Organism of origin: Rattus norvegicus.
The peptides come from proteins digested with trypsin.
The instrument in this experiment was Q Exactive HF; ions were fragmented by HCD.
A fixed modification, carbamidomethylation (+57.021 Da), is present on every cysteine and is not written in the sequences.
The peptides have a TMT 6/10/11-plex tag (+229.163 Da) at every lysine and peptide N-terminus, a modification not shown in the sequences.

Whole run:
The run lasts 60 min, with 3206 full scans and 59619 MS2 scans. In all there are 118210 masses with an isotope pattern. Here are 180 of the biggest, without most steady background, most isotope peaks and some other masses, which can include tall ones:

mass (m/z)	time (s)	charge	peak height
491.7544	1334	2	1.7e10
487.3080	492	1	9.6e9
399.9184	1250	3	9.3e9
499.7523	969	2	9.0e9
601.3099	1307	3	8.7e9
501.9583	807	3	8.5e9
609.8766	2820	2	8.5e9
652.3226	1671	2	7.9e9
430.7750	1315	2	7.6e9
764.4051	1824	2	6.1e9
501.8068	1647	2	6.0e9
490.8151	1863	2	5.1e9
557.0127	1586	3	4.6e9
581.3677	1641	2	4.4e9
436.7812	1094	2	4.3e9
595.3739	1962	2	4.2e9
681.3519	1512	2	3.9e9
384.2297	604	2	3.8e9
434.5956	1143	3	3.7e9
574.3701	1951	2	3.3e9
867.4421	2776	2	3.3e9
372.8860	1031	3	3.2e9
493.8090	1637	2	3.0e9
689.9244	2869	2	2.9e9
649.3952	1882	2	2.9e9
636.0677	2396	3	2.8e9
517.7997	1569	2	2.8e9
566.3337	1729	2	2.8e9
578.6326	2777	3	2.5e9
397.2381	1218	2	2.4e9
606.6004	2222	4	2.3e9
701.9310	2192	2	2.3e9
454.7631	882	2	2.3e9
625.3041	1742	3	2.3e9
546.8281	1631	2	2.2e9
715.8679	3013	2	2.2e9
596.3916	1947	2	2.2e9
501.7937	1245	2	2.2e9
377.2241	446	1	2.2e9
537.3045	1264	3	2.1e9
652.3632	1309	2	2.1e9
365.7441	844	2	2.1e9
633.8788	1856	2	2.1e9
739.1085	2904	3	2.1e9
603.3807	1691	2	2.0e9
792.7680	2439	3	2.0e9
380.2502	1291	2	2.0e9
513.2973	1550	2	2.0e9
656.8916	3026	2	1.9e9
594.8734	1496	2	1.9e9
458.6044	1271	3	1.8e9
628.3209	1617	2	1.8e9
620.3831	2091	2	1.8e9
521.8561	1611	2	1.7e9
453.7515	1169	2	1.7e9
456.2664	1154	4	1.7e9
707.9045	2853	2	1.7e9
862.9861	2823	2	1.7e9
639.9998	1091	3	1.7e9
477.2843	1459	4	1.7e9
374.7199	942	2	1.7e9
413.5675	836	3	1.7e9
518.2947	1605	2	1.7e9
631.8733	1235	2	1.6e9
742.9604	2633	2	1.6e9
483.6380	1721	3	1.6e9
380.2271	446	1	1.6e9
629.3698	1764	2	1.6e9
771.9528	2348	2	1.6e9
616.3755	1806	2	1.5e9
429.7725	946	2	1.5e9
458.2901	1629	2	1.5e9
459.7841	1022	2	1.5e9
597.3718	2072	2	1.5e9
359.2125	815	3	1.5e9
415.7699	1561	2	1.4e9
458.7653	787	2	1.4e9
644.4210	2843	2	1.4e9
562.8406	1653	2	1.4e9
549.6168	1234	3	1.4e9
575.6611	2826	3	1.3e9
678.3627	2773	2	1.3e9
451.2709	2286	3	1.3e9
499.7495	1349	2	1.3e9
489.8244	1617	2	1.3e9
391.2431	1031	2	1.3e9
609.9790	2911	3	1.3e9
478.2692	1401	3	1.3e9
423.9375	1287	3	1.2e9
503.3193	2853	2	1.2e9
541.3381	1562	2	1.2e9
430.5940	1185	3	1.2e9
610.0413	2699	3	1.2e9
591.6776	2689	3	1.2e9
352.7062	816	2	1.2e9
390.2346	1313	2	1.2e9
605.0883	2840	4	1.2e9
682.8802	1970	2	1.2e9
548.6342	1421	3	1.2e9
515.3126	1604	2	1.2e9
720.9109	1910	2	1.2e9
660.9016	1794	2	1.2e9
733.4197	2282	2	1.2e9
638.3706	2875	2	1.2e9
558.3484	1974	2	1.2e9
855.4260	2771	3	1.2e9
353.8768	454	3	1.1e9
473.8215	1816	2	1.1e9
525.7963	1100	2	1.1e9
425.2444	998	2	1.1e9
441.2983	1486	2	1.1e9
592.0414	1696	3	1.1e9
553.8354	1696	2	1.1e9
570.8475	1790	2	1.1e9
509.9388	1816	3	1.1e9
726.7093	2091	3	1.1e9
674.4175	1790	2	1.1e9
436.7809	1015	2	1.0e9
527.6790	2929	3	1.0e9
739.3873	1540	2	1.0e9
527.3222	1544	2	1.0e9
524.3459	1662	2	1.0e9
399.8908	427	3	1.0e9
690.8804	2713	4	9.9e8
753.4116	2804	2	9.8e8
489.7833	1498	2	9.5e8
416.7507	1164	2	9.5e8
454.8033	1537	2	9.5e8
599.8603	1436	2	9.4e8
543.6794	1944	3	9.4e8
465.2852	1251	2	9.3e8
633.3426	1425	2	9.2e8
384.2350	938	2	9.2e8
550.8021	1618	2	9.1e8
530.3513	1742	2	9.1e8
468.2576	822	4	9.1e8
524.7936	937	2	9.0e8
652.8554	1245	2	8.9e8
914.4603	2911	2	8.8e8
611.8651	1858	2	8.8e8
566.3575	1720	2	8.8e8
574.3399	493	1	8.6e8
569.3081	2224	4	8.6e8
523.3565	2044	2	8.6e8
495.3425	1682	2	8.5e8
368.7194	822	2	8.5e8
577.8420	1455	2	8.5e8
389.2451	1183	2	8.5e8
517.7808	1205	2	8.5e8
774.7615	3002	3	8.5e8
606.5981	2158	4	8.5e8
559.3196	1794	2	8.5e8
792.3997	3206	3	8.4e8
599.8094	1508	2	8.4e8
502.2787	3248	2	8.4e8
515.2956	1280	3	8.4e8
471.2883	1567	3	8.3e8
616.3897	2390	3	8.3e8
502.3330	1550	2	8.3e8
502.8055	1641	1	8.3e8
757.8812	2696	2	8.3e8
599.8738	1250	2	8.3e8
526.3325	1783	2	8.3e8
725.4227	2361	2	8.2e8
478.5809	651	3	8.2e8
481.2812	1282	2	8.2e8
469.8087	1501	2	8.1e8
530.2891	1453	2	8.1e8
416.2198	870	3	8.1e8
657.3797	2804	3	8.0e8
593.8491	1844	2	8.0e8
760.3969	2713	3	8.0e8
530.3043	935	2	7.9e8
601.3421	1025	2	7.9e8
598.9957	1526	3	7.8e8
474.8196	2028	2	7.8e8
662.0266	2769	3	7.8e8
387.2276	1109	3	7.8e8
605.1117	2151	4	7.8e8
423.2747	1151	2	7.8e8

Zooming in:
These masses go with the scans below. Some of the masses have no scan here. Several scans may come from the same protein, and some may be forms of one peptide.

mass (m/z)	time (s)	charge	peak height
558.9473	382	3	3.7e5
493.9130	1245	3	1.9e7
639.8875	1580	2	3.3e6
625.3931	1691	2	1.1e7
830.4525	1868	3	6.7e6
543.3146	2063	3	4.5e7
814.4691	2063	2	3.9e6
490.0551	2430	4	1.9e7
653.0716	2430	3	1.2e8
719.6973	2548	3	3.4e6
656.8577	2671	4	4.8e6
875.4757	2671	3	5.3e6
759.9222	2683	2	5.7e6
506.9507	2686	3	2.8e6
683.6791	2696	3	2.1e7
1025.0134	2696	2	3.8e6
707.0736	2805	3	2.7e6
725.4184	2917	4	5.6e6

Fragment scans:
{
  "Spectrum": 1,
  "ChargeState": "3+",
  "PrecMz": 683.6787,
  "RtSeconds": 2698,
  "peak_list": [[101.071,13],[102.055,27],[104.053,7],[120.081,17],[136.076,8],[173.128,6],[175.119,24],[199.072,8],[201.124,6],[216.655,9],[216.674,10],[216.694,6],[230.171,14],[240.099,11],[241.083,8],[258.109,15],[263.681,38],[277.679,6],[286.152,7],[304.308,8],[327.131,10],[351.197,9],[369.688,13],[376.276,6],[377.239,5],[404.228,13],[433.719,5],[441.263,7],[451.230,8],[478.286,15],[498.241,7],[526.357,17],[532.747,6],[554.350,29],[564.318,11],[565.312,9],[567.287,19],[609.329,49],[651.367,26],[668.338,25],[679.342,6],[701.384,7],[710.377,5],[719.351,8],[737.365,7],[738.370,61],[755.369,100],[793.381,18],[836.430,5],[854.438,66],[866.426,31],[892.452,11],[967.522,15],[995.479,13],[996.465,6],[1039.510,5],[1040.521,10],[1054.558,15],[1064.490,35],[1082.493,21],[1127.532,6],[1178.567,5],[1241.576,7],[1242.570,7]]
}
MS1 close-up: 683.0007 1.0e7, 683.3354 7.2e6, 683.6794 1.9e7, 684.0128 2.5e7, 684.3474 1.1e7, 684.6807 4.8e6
Peak labels: 175.119 y1, 404.228 y3, 567.287 y4, 668.338 y5, 755.369 y6, 854.438 y7, 967.522 y8, 1054.558 y9, 377.239 b1, 478.286 b2, 609.329 b3, 738.370 b4, 866.426 b5, 995.479 b6, 286.152 y2-NH3, 737.365 y6-H2O, 836.430 y7-H2O, 1064.490 b7-H2O, 1178.567 b8-NH3, 710.377 a4, 173.128 int(SL-CO), 201.124 int(SL), 240.099 int(EQ-H2O), 258.109 int(EQ), 101.071 Imm-Q, 102.055 Imm-E, 104.053 Imm-M, 120.081 Imm-F, 136.076 Imm-Y, 230.171 whole tag
Candidate peptides: {"FTMEQESLVSTYTQR": "99%"}
Source protein: A-kinase anchor protein SPHKAP (Sphkap, P0C6C0)

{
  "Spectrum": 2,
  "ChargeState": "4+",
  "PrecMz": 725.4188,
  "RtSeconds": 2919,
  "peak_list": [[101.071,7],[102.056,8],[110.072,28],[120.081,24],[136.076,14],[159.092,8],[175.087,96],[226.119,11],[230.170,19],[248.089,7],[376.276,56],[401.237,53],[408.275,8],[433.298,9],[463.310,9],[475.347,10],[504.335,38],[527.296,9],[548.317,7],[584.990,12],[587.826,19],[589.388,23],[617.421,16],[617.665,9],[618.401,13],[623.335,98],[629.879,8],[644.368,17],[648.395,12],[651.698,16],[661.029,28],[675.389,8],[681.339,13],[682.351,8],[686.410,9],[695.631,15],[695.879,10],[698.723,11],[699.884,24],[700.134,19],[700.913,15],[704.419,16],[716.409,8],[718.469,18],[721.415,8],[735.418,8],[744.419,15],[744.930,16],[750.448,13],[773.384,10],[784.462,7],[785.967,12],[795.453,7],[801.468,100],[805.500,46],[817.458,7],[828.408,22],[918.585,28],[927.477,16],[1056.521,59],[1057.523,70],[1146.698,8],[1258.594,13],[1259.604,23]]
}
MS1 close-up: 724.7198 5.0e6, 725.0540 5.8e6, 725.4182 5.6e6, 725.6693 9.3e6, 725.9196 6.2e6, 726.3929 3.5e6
Peak labels: 376.276 y1, 504.335 y2, 617.421 y3, 718.469 y4, 805.500 y5, 918.585 y6, 1146.698 y8, 675.389 y16³⁺, 587.826 b8²⁺, 644.368 b9²⁺, 700.913 b10²⁺, 744.419 b11²⁺, 584.990 b13³⁺, 623.335 b14³⁺, 661.029 b15³⁺, 698.723 b16³⁺, 735.418 b11-H2O²⁺, 101.071 Imm-Q, 110.072 Imm-H, 136.076 Imm-Y, 230.170 whole tag
Candidate peptides: {"YRPQTLADLISHQDILSTIQK": "99%"}
Source protein: Replication factor C subunit 5 (Rfc5, B5DF29)

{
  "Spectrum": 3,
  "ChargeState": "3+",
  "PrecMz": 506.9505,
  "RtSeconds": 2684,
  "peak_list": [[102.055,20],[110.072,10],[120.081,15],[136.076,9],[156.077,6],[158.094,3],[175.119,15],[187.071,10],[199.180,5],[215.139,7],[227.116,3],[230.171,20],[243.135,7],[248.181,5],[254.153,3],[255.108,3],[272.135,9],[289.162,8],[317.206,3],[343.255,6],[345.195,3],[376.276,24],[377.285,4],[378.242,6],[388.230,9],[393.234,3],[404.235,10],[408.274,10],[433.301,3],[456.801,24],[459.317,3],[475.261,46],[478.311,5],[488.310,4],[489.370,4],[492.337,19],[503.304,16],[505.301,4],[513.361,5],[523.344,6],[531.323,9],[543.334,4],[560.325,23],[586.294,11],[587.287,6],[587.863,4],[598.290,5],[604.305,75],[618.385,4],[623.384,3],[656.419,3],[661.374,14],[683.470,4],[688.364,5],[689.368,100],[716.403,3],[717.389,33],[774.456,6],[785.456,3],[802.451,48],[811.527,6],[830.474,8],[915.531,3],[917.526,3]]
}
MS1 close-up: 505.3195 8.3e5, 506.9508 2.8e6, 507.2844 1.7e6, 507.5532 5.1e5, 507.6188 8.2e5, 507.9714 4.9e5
Peak labels: 175.119 y1, 289.162 y2, 388.230 y3, 475.261 y4, 604.305 y5, 717.389 y6, 830.474 y7, 317.206 b1, 404.235 b2, 503.304 b3, 560.325 b4, 689.368 b5, 802.451 b6, 915.531 b7, 158.094 y1-NH3, 272.135 y2-NH3, 586.294 y5-H2O, 661.374 a5, 774.456 a6, 187.071 int(GE), 215.139 int(EL-CO), 243.135 int(EL), 102.055 Imm-E, 230.171 whole tag
Candidate peptides: {"SSVGELLESVNR": "99%"}
Source protein: A-kinase anchor protein SPHKAP (Sphkap, P0C6C0)

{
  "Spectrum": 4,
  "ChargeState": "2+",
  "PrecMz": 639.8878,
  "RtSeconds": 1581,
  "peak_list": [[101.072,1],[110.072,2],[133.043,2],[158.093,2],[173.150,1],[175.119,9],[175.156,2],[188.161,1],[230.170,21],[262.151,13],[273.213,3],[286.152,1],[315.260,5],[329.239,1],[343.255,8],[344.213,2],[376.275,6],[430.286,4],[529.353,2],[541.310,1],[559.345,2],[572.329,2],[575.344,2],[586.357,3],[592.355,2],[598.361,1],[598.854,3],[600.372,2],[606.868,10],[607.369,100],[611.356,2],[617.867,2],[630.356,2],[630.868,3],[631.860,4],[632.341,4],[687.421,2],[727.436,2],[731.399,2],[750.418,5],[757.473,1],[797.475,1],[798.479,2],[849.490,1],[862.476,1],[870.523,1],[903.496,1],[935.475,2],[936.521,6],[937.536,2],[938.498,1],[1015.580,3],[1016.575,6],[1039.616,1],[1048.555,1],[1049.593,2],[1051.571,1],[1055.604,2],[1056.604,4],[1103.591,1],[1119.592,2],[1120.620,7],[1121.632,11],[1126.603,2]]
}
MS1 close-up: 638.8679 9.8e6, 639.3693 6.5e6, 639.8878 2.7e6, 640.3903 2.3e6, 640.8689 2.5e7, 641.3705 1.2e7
Peak labels: 376.275 y1, 592.355 y3, 750.418 y5, 849.490 y6, 936.521 y7, 343.255 b1, 430.286 b2, 529.353 b3, 687.421 b5, 903.496 b7, 315.260 a1, 230.170 whole tag
Candidate peptides: {"LSVGTSEK": "90%"}
Source protein: Replication factor C subunit 5 (Rfc5, B5DF29)

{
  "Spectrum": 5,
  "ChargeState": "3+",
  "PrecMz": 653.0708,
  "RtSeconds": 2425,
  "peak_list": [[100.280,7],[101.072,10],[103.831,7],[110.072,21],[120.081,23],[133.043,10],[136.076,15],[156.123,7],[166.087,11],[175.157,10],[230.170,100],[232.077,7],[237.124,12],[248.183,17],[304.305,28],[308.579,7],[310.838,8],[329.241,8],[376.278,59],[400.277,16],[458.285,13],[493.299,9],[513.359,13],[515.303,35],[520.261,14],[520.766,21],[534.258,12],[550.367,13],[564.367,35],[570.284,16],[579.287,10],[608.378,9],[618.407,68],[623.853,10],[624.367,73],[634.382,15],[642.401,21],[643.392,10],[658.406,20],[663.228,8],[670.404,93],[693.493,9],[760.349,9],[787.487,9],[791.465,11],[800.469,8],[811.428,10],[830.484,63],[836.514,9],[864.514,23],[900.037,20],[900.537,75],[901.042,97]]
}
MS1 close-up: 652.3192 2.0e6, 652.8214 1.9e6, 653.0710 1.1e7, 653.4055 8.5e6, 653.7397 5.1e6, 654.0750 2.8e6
Peak labels: 376.278 y1, 618.407 y3, 830.484 y5, 658.406 y8²⁺, 400.277 b2, 513.359 b3, 642.401 b4, 564.367 b7²⁺, 670.404 b9²⁺, 791.465 b11²⁺, 230.170 whole tag
Candidate peptides: {"GLLEAGKPDLEK": "98%"}
Source protein: Antigen-presenting glycoprotein CD1d (Cd1d, Q63493)

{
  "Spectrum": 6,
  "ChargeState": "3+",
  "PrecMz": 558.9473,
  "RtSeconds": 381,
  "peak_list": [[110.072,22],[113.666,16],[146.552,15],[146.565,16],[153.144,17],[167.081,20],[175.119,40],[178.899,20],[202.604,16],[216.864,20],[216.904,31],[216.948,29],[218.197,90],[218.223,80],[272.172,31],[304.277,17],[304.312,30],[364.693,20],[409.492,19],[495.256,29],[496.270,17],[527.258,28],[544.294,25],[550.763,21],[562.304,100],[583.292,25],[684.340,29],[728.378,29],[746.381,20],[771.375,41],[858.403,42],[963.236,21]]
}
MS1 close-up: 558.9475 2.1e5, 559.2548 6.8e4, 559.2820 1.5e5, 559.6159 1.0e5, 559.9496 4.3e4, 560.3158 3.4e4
Peak labels: 175.119 y1, 272.172 y2, 496.270 y4, 583.292 y5, 684.340 y6, 771.375 y7, 858.403 y8, 562.304 b4, 746.381 b6, 544.294 b4-H2O, 728.378 b6-H2O, 110.072 Imm-H
Candidate peptides: {"ASSSPSASSTSSHPR": "99%"}
Source protein: Phosphatase and actin regulator 2 (Phactr2, P62025)

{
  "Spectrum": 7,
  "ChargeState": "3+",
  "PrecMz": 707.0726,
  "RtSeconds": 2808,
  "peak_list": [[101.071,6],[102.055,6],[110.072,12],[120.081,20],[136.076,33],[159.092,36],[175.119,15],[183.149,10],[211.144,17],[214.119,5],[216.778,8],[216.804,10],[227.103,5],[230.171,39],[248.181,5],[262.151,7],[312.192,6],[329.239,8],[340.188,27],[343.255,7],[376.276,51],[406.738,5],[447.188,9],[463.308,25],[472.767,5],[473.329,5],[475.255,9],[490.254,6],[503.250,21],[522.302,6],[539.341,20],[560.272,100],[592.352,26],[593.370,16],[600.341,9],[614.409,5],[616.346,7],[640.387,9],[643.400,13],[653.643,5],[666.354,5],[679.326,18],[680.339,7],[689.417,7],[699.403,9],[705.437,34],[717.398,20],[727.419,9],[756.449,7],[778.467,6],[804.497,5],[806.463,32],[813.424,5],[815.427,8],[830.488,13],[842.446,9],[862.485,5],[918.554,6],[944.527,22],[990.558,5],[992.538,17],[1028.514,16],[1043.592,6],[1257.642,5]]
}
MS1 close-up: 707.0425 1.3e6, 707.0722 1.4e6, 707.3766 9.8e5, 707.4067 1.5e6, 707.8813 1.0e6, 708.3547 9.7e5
Peak labels: 376.276 y1, 463.308 y2, 592.352 y3, 705.437 y4, 804.497 y5, 918.554 y6, 616.346 b4, 717.398 b5, 830.488 b6, 944.527 b7, 1043.592 b8, 102.055 Imm-E, 230.171 whole tag
Candidate peptides: {"SGLETINVSANVLESK": "99%"}
Source protein: A-kinase anchor protein SPHKAP (Sphkap, P0C6C0)
Likely also present: VLNSYWVGEDSTYK, 3+, precursor 707.04. Ions: 539.341 y2, 640.387 y3, 643.400 b4, 727.419 y4, 806.463 b5, 842.446 y5, 992.538 b6, 1028.514 y7

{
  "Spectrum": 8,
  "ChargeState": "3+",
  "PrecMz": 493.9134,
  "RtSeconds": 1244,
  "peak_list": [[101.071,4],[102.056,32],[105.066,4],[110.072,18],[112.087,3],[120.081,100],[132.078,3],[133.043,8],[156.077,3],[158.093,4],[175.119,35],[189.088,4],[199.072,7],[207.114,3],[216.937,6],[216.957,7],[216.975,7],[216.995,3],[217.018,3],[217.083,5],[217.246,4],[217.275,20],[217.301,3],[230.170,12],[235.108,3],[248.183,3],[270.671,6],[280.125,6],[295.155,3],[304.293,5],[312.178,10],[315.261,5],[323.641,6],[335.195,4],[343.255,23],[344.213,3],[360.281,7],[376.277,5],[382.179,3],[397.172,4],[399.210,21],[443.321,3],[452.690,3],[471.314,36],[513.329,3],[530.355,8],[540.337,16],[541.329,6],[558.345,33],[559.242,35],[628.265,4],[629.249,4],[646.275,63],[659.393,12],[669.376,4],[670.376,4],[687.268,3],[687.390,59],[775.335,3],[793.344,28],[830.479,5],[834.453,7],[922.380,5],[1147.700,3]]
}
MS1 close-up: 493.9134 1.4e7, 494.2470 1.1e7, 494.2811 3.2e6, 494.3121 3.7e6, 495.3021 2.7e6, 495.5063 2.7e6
Peak labels: 175.119 y1, 312.178 y2, 399.210 y3, 559.242 y4, 280.125 y4²⁺, 646.275 y5, 323.641 y5²⁺, 793.344 y6, 397.172 y6²⁺, 922.380 y7, 343.255 b1, 471.314 b2, 558.345 b3, 687.390 b4, 834.453 b5, 158.093 y1-NH3, 295.155 y2-NH3, 382.179 y3-NH3, 628.265 y5-H2O, 629.249 y5-NH3, 775.335 y6-H2O, 452.690 y7-H2O²⁺, 540.337 b3-H2O, 669.376 b4-H2O, 315.261 a1, 443.321 a2, 530.355 a3, 659.393 a4, 189.088 int(SE-CO), 199.072 int(SE-H2O), 207.114 int(FS-CO), 217.083 int(SE), 235.108 int(FS), 101.071 Imm-Q, 102.056 Imm-E, 110.072 Imm-H, 112.087 Imm-R-NH3, 120.081 Imm-F, 133.043 Imm-C(cam), 230.170 whole tag
Candidate peptides: {"LQSEFSCSHR": "99%"}
Source protein: A-kinase anchor protein SPHKAP (Sphkap, P0C6C0)

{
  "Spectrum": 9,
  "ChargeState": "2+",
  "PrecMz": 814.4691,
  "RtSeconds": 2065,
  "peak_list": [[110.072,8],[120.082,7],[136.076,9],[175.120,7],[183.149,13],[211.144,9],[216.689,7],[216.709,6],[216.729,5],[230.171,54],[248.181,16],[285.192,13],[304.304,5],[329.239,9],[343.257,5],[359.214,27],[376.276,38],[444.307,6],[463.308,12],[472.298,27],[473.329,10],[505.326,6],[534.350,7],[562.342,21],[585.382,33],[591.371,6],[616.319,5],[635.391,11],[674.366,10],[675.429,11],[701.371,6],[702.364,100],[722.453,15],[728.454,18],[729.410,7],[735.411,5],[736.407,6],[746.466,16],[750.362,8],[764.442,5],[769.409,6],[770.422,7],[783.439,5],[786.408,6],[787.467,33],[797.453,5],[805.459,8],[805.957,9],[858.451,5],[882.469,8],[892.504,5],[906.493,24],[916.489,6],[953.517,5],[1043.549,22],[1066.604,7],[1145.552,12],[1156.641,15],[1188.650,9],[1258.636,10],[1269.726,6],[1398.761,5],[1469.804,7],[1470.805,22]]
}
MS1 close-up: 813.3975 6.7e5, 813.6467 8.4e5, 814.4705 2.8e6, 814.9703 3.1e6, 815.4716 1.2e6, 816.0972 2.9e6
Peak labels: 376.276 y1, 505.326 y2, 562.342 y3, 675.429 y4, 746.466 y5, 906.493 y6, 1043.549 y7, 1156.641 y8, 1269.726 y9, 359.214 b1, 472.298 b2, 585.382 b3, 722.453 b4, 882.469 b5, 953.517 b6, 1066.604 b7, 728.454 y5-H2O, 444.307 a2, 805.459 p-H2O²⁺, 805.957 p-NH3²⁺, 110.072 Imm-H, 230.171 whole tag
Candidate peptides: {"EILHCALGEK": "99%"}
Source protein: A-kinase anchor protein SPHKAP (Sphkap, P0C6C0)

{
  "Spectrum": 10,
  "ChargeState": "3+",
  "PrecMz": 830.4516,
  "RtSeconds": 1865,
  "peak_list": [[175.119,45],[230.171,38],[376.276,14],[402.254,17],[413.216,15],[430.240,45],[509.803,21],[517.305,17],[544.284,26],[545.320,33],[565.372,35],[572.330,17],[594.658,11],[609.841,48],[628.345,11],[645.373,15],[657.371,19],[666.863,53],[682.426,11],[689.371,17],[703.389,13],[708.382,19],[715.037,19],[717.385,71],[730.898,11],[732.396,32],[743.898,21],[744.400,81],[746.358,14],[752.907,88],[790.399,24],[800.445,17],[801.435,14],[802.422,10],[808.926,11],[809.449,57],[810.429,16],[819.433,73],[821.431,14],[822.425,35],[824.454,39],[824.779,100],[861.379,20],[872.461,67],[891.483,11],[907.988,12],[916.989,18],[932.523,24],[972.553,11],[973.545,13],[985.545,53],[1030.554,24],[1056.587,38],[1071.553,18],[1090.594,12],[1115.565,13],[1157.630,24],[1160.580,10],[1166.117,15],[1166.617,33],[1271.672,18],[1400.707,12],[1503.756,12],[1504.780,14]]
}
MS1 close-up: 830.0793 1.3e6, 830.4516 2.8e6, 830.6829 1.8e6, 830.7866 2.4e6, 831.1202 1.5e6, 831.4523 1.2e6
Peak labels: 175.119 y1, 430.240 y4, 544.284 y5, 657.371 y6, 744.400 y7, 872.461 y8, 985.545 y9, 1056.587 y10, 1157.630 y11, 1271.672 y12, 1400.707 y13, 402.254 b3²⁺, 509.803 b5²⁺, 545.320 b6²⁺, 609.841 b7²⁺, 666.863 b8²⁺, 717.385 b9²⁺, 752.907 b10²⁺, 809.449 b11²⁺, 916.989 b13²⁺, 973.545 b14²⁺, 1030.554 b15²⁺, 413.216 y4-NH3, 708.382 b9-H2O²⁺, 743.898 b10-H2O²⁺, 800.445 b11-H2O²⁺, 907.988 b13-H2O²⁺, 824.454 p-H2O³⁺, 824.779 p-NH3³⁺, 230.171 whole tag
Candidate peptides: {"SKENTAENTALQSLNPSAR": "99%"}
Source protein: A-kinase anchor protein SPHKAP (Sphkap, P0C6C0)

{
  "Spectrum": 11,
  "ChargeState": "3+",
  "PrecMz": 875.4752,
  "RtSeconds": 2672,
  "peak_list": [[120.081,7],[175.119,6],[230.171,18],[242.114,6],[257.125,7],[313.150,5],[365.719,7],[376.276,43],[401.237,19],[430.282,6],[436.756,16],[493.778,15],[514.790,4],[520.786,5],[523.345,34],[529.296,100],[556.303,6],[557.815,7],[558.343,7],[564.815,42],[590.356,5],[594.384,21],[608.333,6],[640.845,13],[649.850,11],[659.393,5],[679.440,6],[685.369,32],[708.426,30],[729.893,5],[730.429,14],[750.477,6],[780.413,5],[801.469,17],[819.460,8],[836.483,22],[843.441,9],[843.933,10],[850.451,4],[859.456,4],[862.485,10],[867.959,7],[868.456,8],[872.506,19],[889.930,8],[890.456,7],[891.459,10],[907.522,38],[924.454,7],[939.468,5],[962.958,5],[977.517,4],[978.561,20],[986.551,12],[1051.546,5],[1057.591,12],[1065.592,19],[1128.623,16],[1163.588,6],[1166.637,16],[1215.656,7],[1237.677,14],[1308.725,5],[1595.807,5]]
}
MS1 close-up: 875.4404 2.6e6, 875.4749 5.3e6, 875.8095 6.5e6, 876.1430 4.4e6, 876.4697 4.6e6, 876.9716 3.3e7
Peak labels: 376.276 y1, 523.345 y2, 594.384 y3, 708.426 y4, 836.483 y5, 907.522 y6, 978.561 y7, 1065.592 y8, 1166.637 y9, 1237.677 y10, 1308.725 y11, 558.343 b3, 659.393 b4, 730.429 b5, 801.469 b6, 872.506 b7, 986.551 b8, 1057.591 b9, 1128.623 b10, 1215.656 b11, 819.460 y5-NH3, 867.959 y16-H2O²⁺, 868.456 y16-NH3²⁺, 257.125 int(AAN), 120.081 Imm-F, 230.171 whole tag
Candidate peptides: {"TVQTAAANAASTAATSAAQNAFK": "99%"}
Source protein: Secretory carrier-associated membrane protein (Scamp1, A0A0G2JY82)

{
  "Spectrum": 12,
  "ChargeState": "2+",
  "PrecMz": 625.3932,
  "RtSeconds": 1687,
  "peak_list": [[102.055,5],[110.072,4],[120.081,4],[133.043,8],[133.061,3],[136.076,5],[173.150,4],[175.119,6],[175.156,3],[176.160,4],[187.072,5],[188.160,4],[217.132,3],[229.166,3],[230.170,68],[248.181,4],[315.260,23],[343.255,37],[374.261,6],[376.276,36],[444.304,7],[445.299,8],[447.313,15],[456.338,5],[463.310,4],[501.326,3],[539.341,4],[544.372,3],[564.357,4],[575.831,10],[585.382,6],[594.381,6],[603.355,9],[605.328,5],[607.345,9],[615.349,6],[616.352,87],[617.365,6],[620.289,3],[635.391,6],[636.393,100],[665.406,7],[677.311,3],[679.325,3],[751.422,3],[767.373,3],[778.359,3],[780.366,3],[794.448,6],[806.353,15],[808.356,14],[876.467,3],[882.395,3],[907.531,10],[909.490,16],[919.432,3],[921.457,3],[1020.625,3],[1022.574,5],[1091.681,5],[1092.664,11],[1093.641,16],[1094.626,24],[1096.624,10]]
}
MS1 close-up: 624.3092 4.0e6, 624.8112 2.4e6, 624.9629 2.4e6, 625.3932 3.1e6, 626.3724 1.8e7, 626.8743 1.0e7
Peak labels: 376.276 y1, 463.310 y2, 564.357 y3, 665.406 y4, 794.448 y5, 907.531 y6, 343.255 b1, 456.338 b2, 585.382 b3, 445.299 y2-H2O, 315.260 a1, 102.055 Imm-E, 230.170 whole tag
Candidate peptides: {"IIETTSK": "95%", "LIETTSK": "5%"}
These differ only by I and L, which have the same mass.
Source protein: A-kinase anchor protein SPHKAP (Sphkap, P0C6C0)

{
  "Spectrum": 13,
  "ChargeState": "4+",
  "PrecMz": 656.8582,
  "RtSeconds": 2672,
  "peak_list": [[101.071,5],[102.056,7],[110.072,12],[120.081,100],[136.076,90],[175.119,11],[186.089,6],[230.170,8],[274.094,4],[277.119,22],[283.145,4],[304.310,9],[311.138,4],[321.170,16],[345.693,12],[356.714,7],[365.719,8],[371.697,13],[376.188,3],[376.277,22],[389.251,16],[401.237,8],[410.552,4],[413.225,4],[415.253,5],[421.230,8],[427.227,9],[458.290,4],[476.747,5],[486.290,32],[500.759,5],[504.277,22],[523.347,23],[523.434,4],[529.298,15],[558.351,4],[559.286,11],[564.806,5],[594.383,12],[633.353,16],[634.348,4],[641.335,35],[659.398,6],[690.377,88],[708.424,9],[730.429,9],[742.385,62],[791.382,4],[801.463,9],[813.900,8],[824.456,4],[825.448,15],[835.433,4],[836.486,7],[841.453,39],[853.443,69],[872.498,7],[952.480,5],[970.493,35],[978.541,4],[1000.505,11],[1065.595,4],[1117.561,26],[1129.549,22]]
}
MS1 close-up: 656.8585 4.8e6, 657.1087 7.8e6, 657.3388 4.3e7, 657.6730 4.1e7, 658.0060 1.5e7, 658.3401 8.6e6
The same neutral mass as scan 11, in a different charge state and at about the same time. The peaks in common include scan 11's b7, y1, y2, y3, y4, y5, y7 and y8.
Peak labels: 376.277 y1, 523.347 y2, 594.383 y3, 708.424 y4, 836.486 y5, 978.541 y7, 1065.595 y8, 558.351 b3, 659.398 b4, 730.429 b5, 801.463 b6, 872.498 b7, 101.071 Imm-Q, 120.081 Imm-F, 230.170 whole tag
Candidate peptides: {"TVQTAAANAASTAATSAAQNAFK": "99%"}
Source protein: Secretory carrier-associated membrane protein (Scamp1, A0A0G2JY82)

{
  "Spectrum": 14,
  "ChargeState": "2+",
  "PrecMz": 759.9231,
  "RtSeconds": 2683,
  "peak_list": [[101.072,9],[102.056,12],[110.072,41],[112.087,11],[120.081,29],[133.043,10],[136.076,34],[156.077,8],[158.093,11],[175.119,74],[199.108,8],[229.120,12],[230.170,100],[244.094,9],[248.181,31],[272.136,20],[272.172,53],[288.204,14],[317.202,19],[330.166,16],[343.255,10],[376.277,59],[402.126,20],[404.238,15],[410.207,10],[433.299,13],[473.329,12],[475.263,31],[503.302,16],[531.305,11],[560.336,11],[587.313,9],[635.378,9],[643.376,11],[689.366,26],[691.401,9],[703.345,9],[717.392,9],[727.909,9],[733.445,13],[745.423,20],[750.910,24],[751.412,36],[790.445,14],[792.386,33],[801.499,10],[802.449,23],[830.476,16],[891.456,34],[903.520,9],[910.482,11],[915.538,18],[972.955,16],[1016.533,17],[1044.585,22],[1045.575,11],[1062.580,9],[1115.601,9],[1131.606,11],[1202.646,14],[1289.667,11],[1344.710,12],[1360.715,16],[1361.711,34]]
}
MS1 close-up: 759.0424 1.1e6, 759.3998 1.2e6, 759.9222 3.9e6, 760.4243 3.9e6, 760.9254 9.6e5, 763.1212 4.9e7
The same neutral mass as scan 3, in a different charge state and at about the same time. Recurring here: that scan's b3, b5, b6, b7, y1, y4, y6 and y7.
Peak labels: 175.119 y1, 475.263 y4, 717.392 y6, 830.476 y7, 1016.533 y9, 1115.601 y10, 1202.646 y11, 317.202 b1, 404.238 b2, 503.302 b3, 689.366 b5, 802.449 b6, 915.538 b7, 1044.585 b8, 1131.606 b9, 1344.710 b11, 158.093 y1-NH3, 272.136 y2-NH3, 750.910 p-H2O²⁺, 751.412 p-NH3²⁺, 330.166 int(LES), 102.056 Imm-E, 112.087 Imm-R-NH3, 230.170 whole tag
Candidate peptides: {"SSVGELLESVNR": "99%"}
Source protein: A-kinase anchor protein SPHKAP (Sphkap, P0C6C0)

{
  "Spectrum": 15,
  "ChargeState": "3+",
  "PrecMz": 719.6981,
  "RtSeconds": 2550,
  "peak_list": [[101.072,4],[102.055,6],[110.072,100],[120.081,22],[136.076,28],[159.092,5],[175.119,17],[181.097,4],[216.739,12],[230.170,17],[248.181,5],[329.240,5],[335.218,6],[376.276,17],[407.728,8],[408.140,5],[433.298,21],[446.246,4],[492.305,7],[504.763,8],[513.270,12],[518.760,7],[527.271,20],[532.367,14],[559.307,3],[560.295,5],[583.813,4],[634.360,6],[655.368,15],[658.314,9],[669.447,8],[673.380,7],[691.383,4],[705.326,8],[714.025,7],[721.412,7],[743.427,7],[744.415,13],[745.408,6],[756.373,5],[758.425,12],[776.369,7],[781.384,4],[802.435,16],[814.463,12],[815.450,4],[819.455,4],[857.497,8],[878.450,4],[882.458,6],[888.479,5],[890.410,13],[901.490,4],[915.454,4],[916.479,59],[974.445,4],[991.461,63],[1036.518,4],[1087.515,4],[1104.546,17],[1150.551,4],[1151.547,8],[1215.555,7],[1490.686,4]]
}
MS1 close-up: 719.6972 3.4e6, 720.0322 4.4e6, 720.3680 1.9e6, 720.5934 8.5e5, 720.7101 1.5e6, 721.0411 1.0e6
Peak labels: 175.119 y1, 705.326 y5, 776.369 y6, 890.410 y7, 991.461 y8, 1104.546 y9, 329.240 b1, 492.305 b2, 655.368 b3, 802.435 b4, 916.479 b5, 527.271 b6²⁺, 583.813 b7²⁺, 1087.515 y9-NH3, 1036.518 b6-NH3, 518.760 b6-NH3²⁺, 888.479 a5, 714.025 p-NH3³⁺, 101.072 Imm-Q, 102.055 Imm-E, 110.072 Imm-H, 120.081 Imm-F, 136.076 Imm-Y, 159.092 Imm-W, 230.170 whole tag
Candidate peptides: {"VYYFNHITNASQWER": "99%"}
Source protein: Peptidyl-prolyl cis-trans isomerase (Pin1, B0BNL2)

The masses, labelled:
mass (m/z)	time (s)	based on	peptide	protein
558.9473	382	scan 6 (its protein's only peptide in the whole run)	ASSSPSASSTSSHPR	Phactr2 (rests on one peptide)
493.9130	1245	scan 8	LQSEFSCSHR	Sphkap
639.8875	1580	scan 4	LSVGTSEK	Rfc5
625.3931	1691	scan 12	IIETTSK	Sphkap
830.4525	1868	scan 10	SKENTAENTALQSLNPSAR	Sphkap
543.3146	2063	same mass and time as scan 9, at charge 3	EILHCALGEK	Sphkap
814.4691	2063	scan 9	EILHCALGEK	Sphkap
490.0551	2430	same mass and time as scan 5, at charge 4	GLLEAGKPDLEK	Cd1d
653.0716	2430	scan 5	GLLEAGKPDLEK	Cd1d
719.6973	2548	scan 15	VYYFNHITNASQWER	Pin1
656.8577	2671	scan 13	TVQTAAANAASTAATSAAQNAFK	Scamp1
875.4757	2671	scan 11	TVQTAAANAASTAATSAAQNAFK	Scamp1
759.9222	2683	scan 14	SSVGELLESVNR	Sphkap
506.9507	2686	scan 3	SSVGELLESVNR	Sphkap
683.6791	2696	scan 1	FTMEQESLVSTYTQR	Sphkap
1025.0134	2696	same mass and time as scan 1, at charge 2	FTMEQESLVSTYTQR	Sphkap
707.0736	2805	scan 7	SGLETINVSANVLESK	Sphkap
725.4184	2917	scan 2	YRPQTLADLISHQDILSTIQK	Rfc5

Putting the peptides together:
- Scans 1, 3, 7, 8, 9, 10, 12 and 14: 7 peptides of A-kinase anchor protein SPHKAP (Sphkap, P0C6C0). These scans cover residues 230-245, 260-269, 284-302, 511-525, 630-641, 643-649 and 788-797 of its 1683 residues.
- Scans 2 and 4: 2 peptides of Replication factor C subunit 5 (Rfc5, B5DF29). These scans cover residues 33-53 and 319-326 of its 347 residues.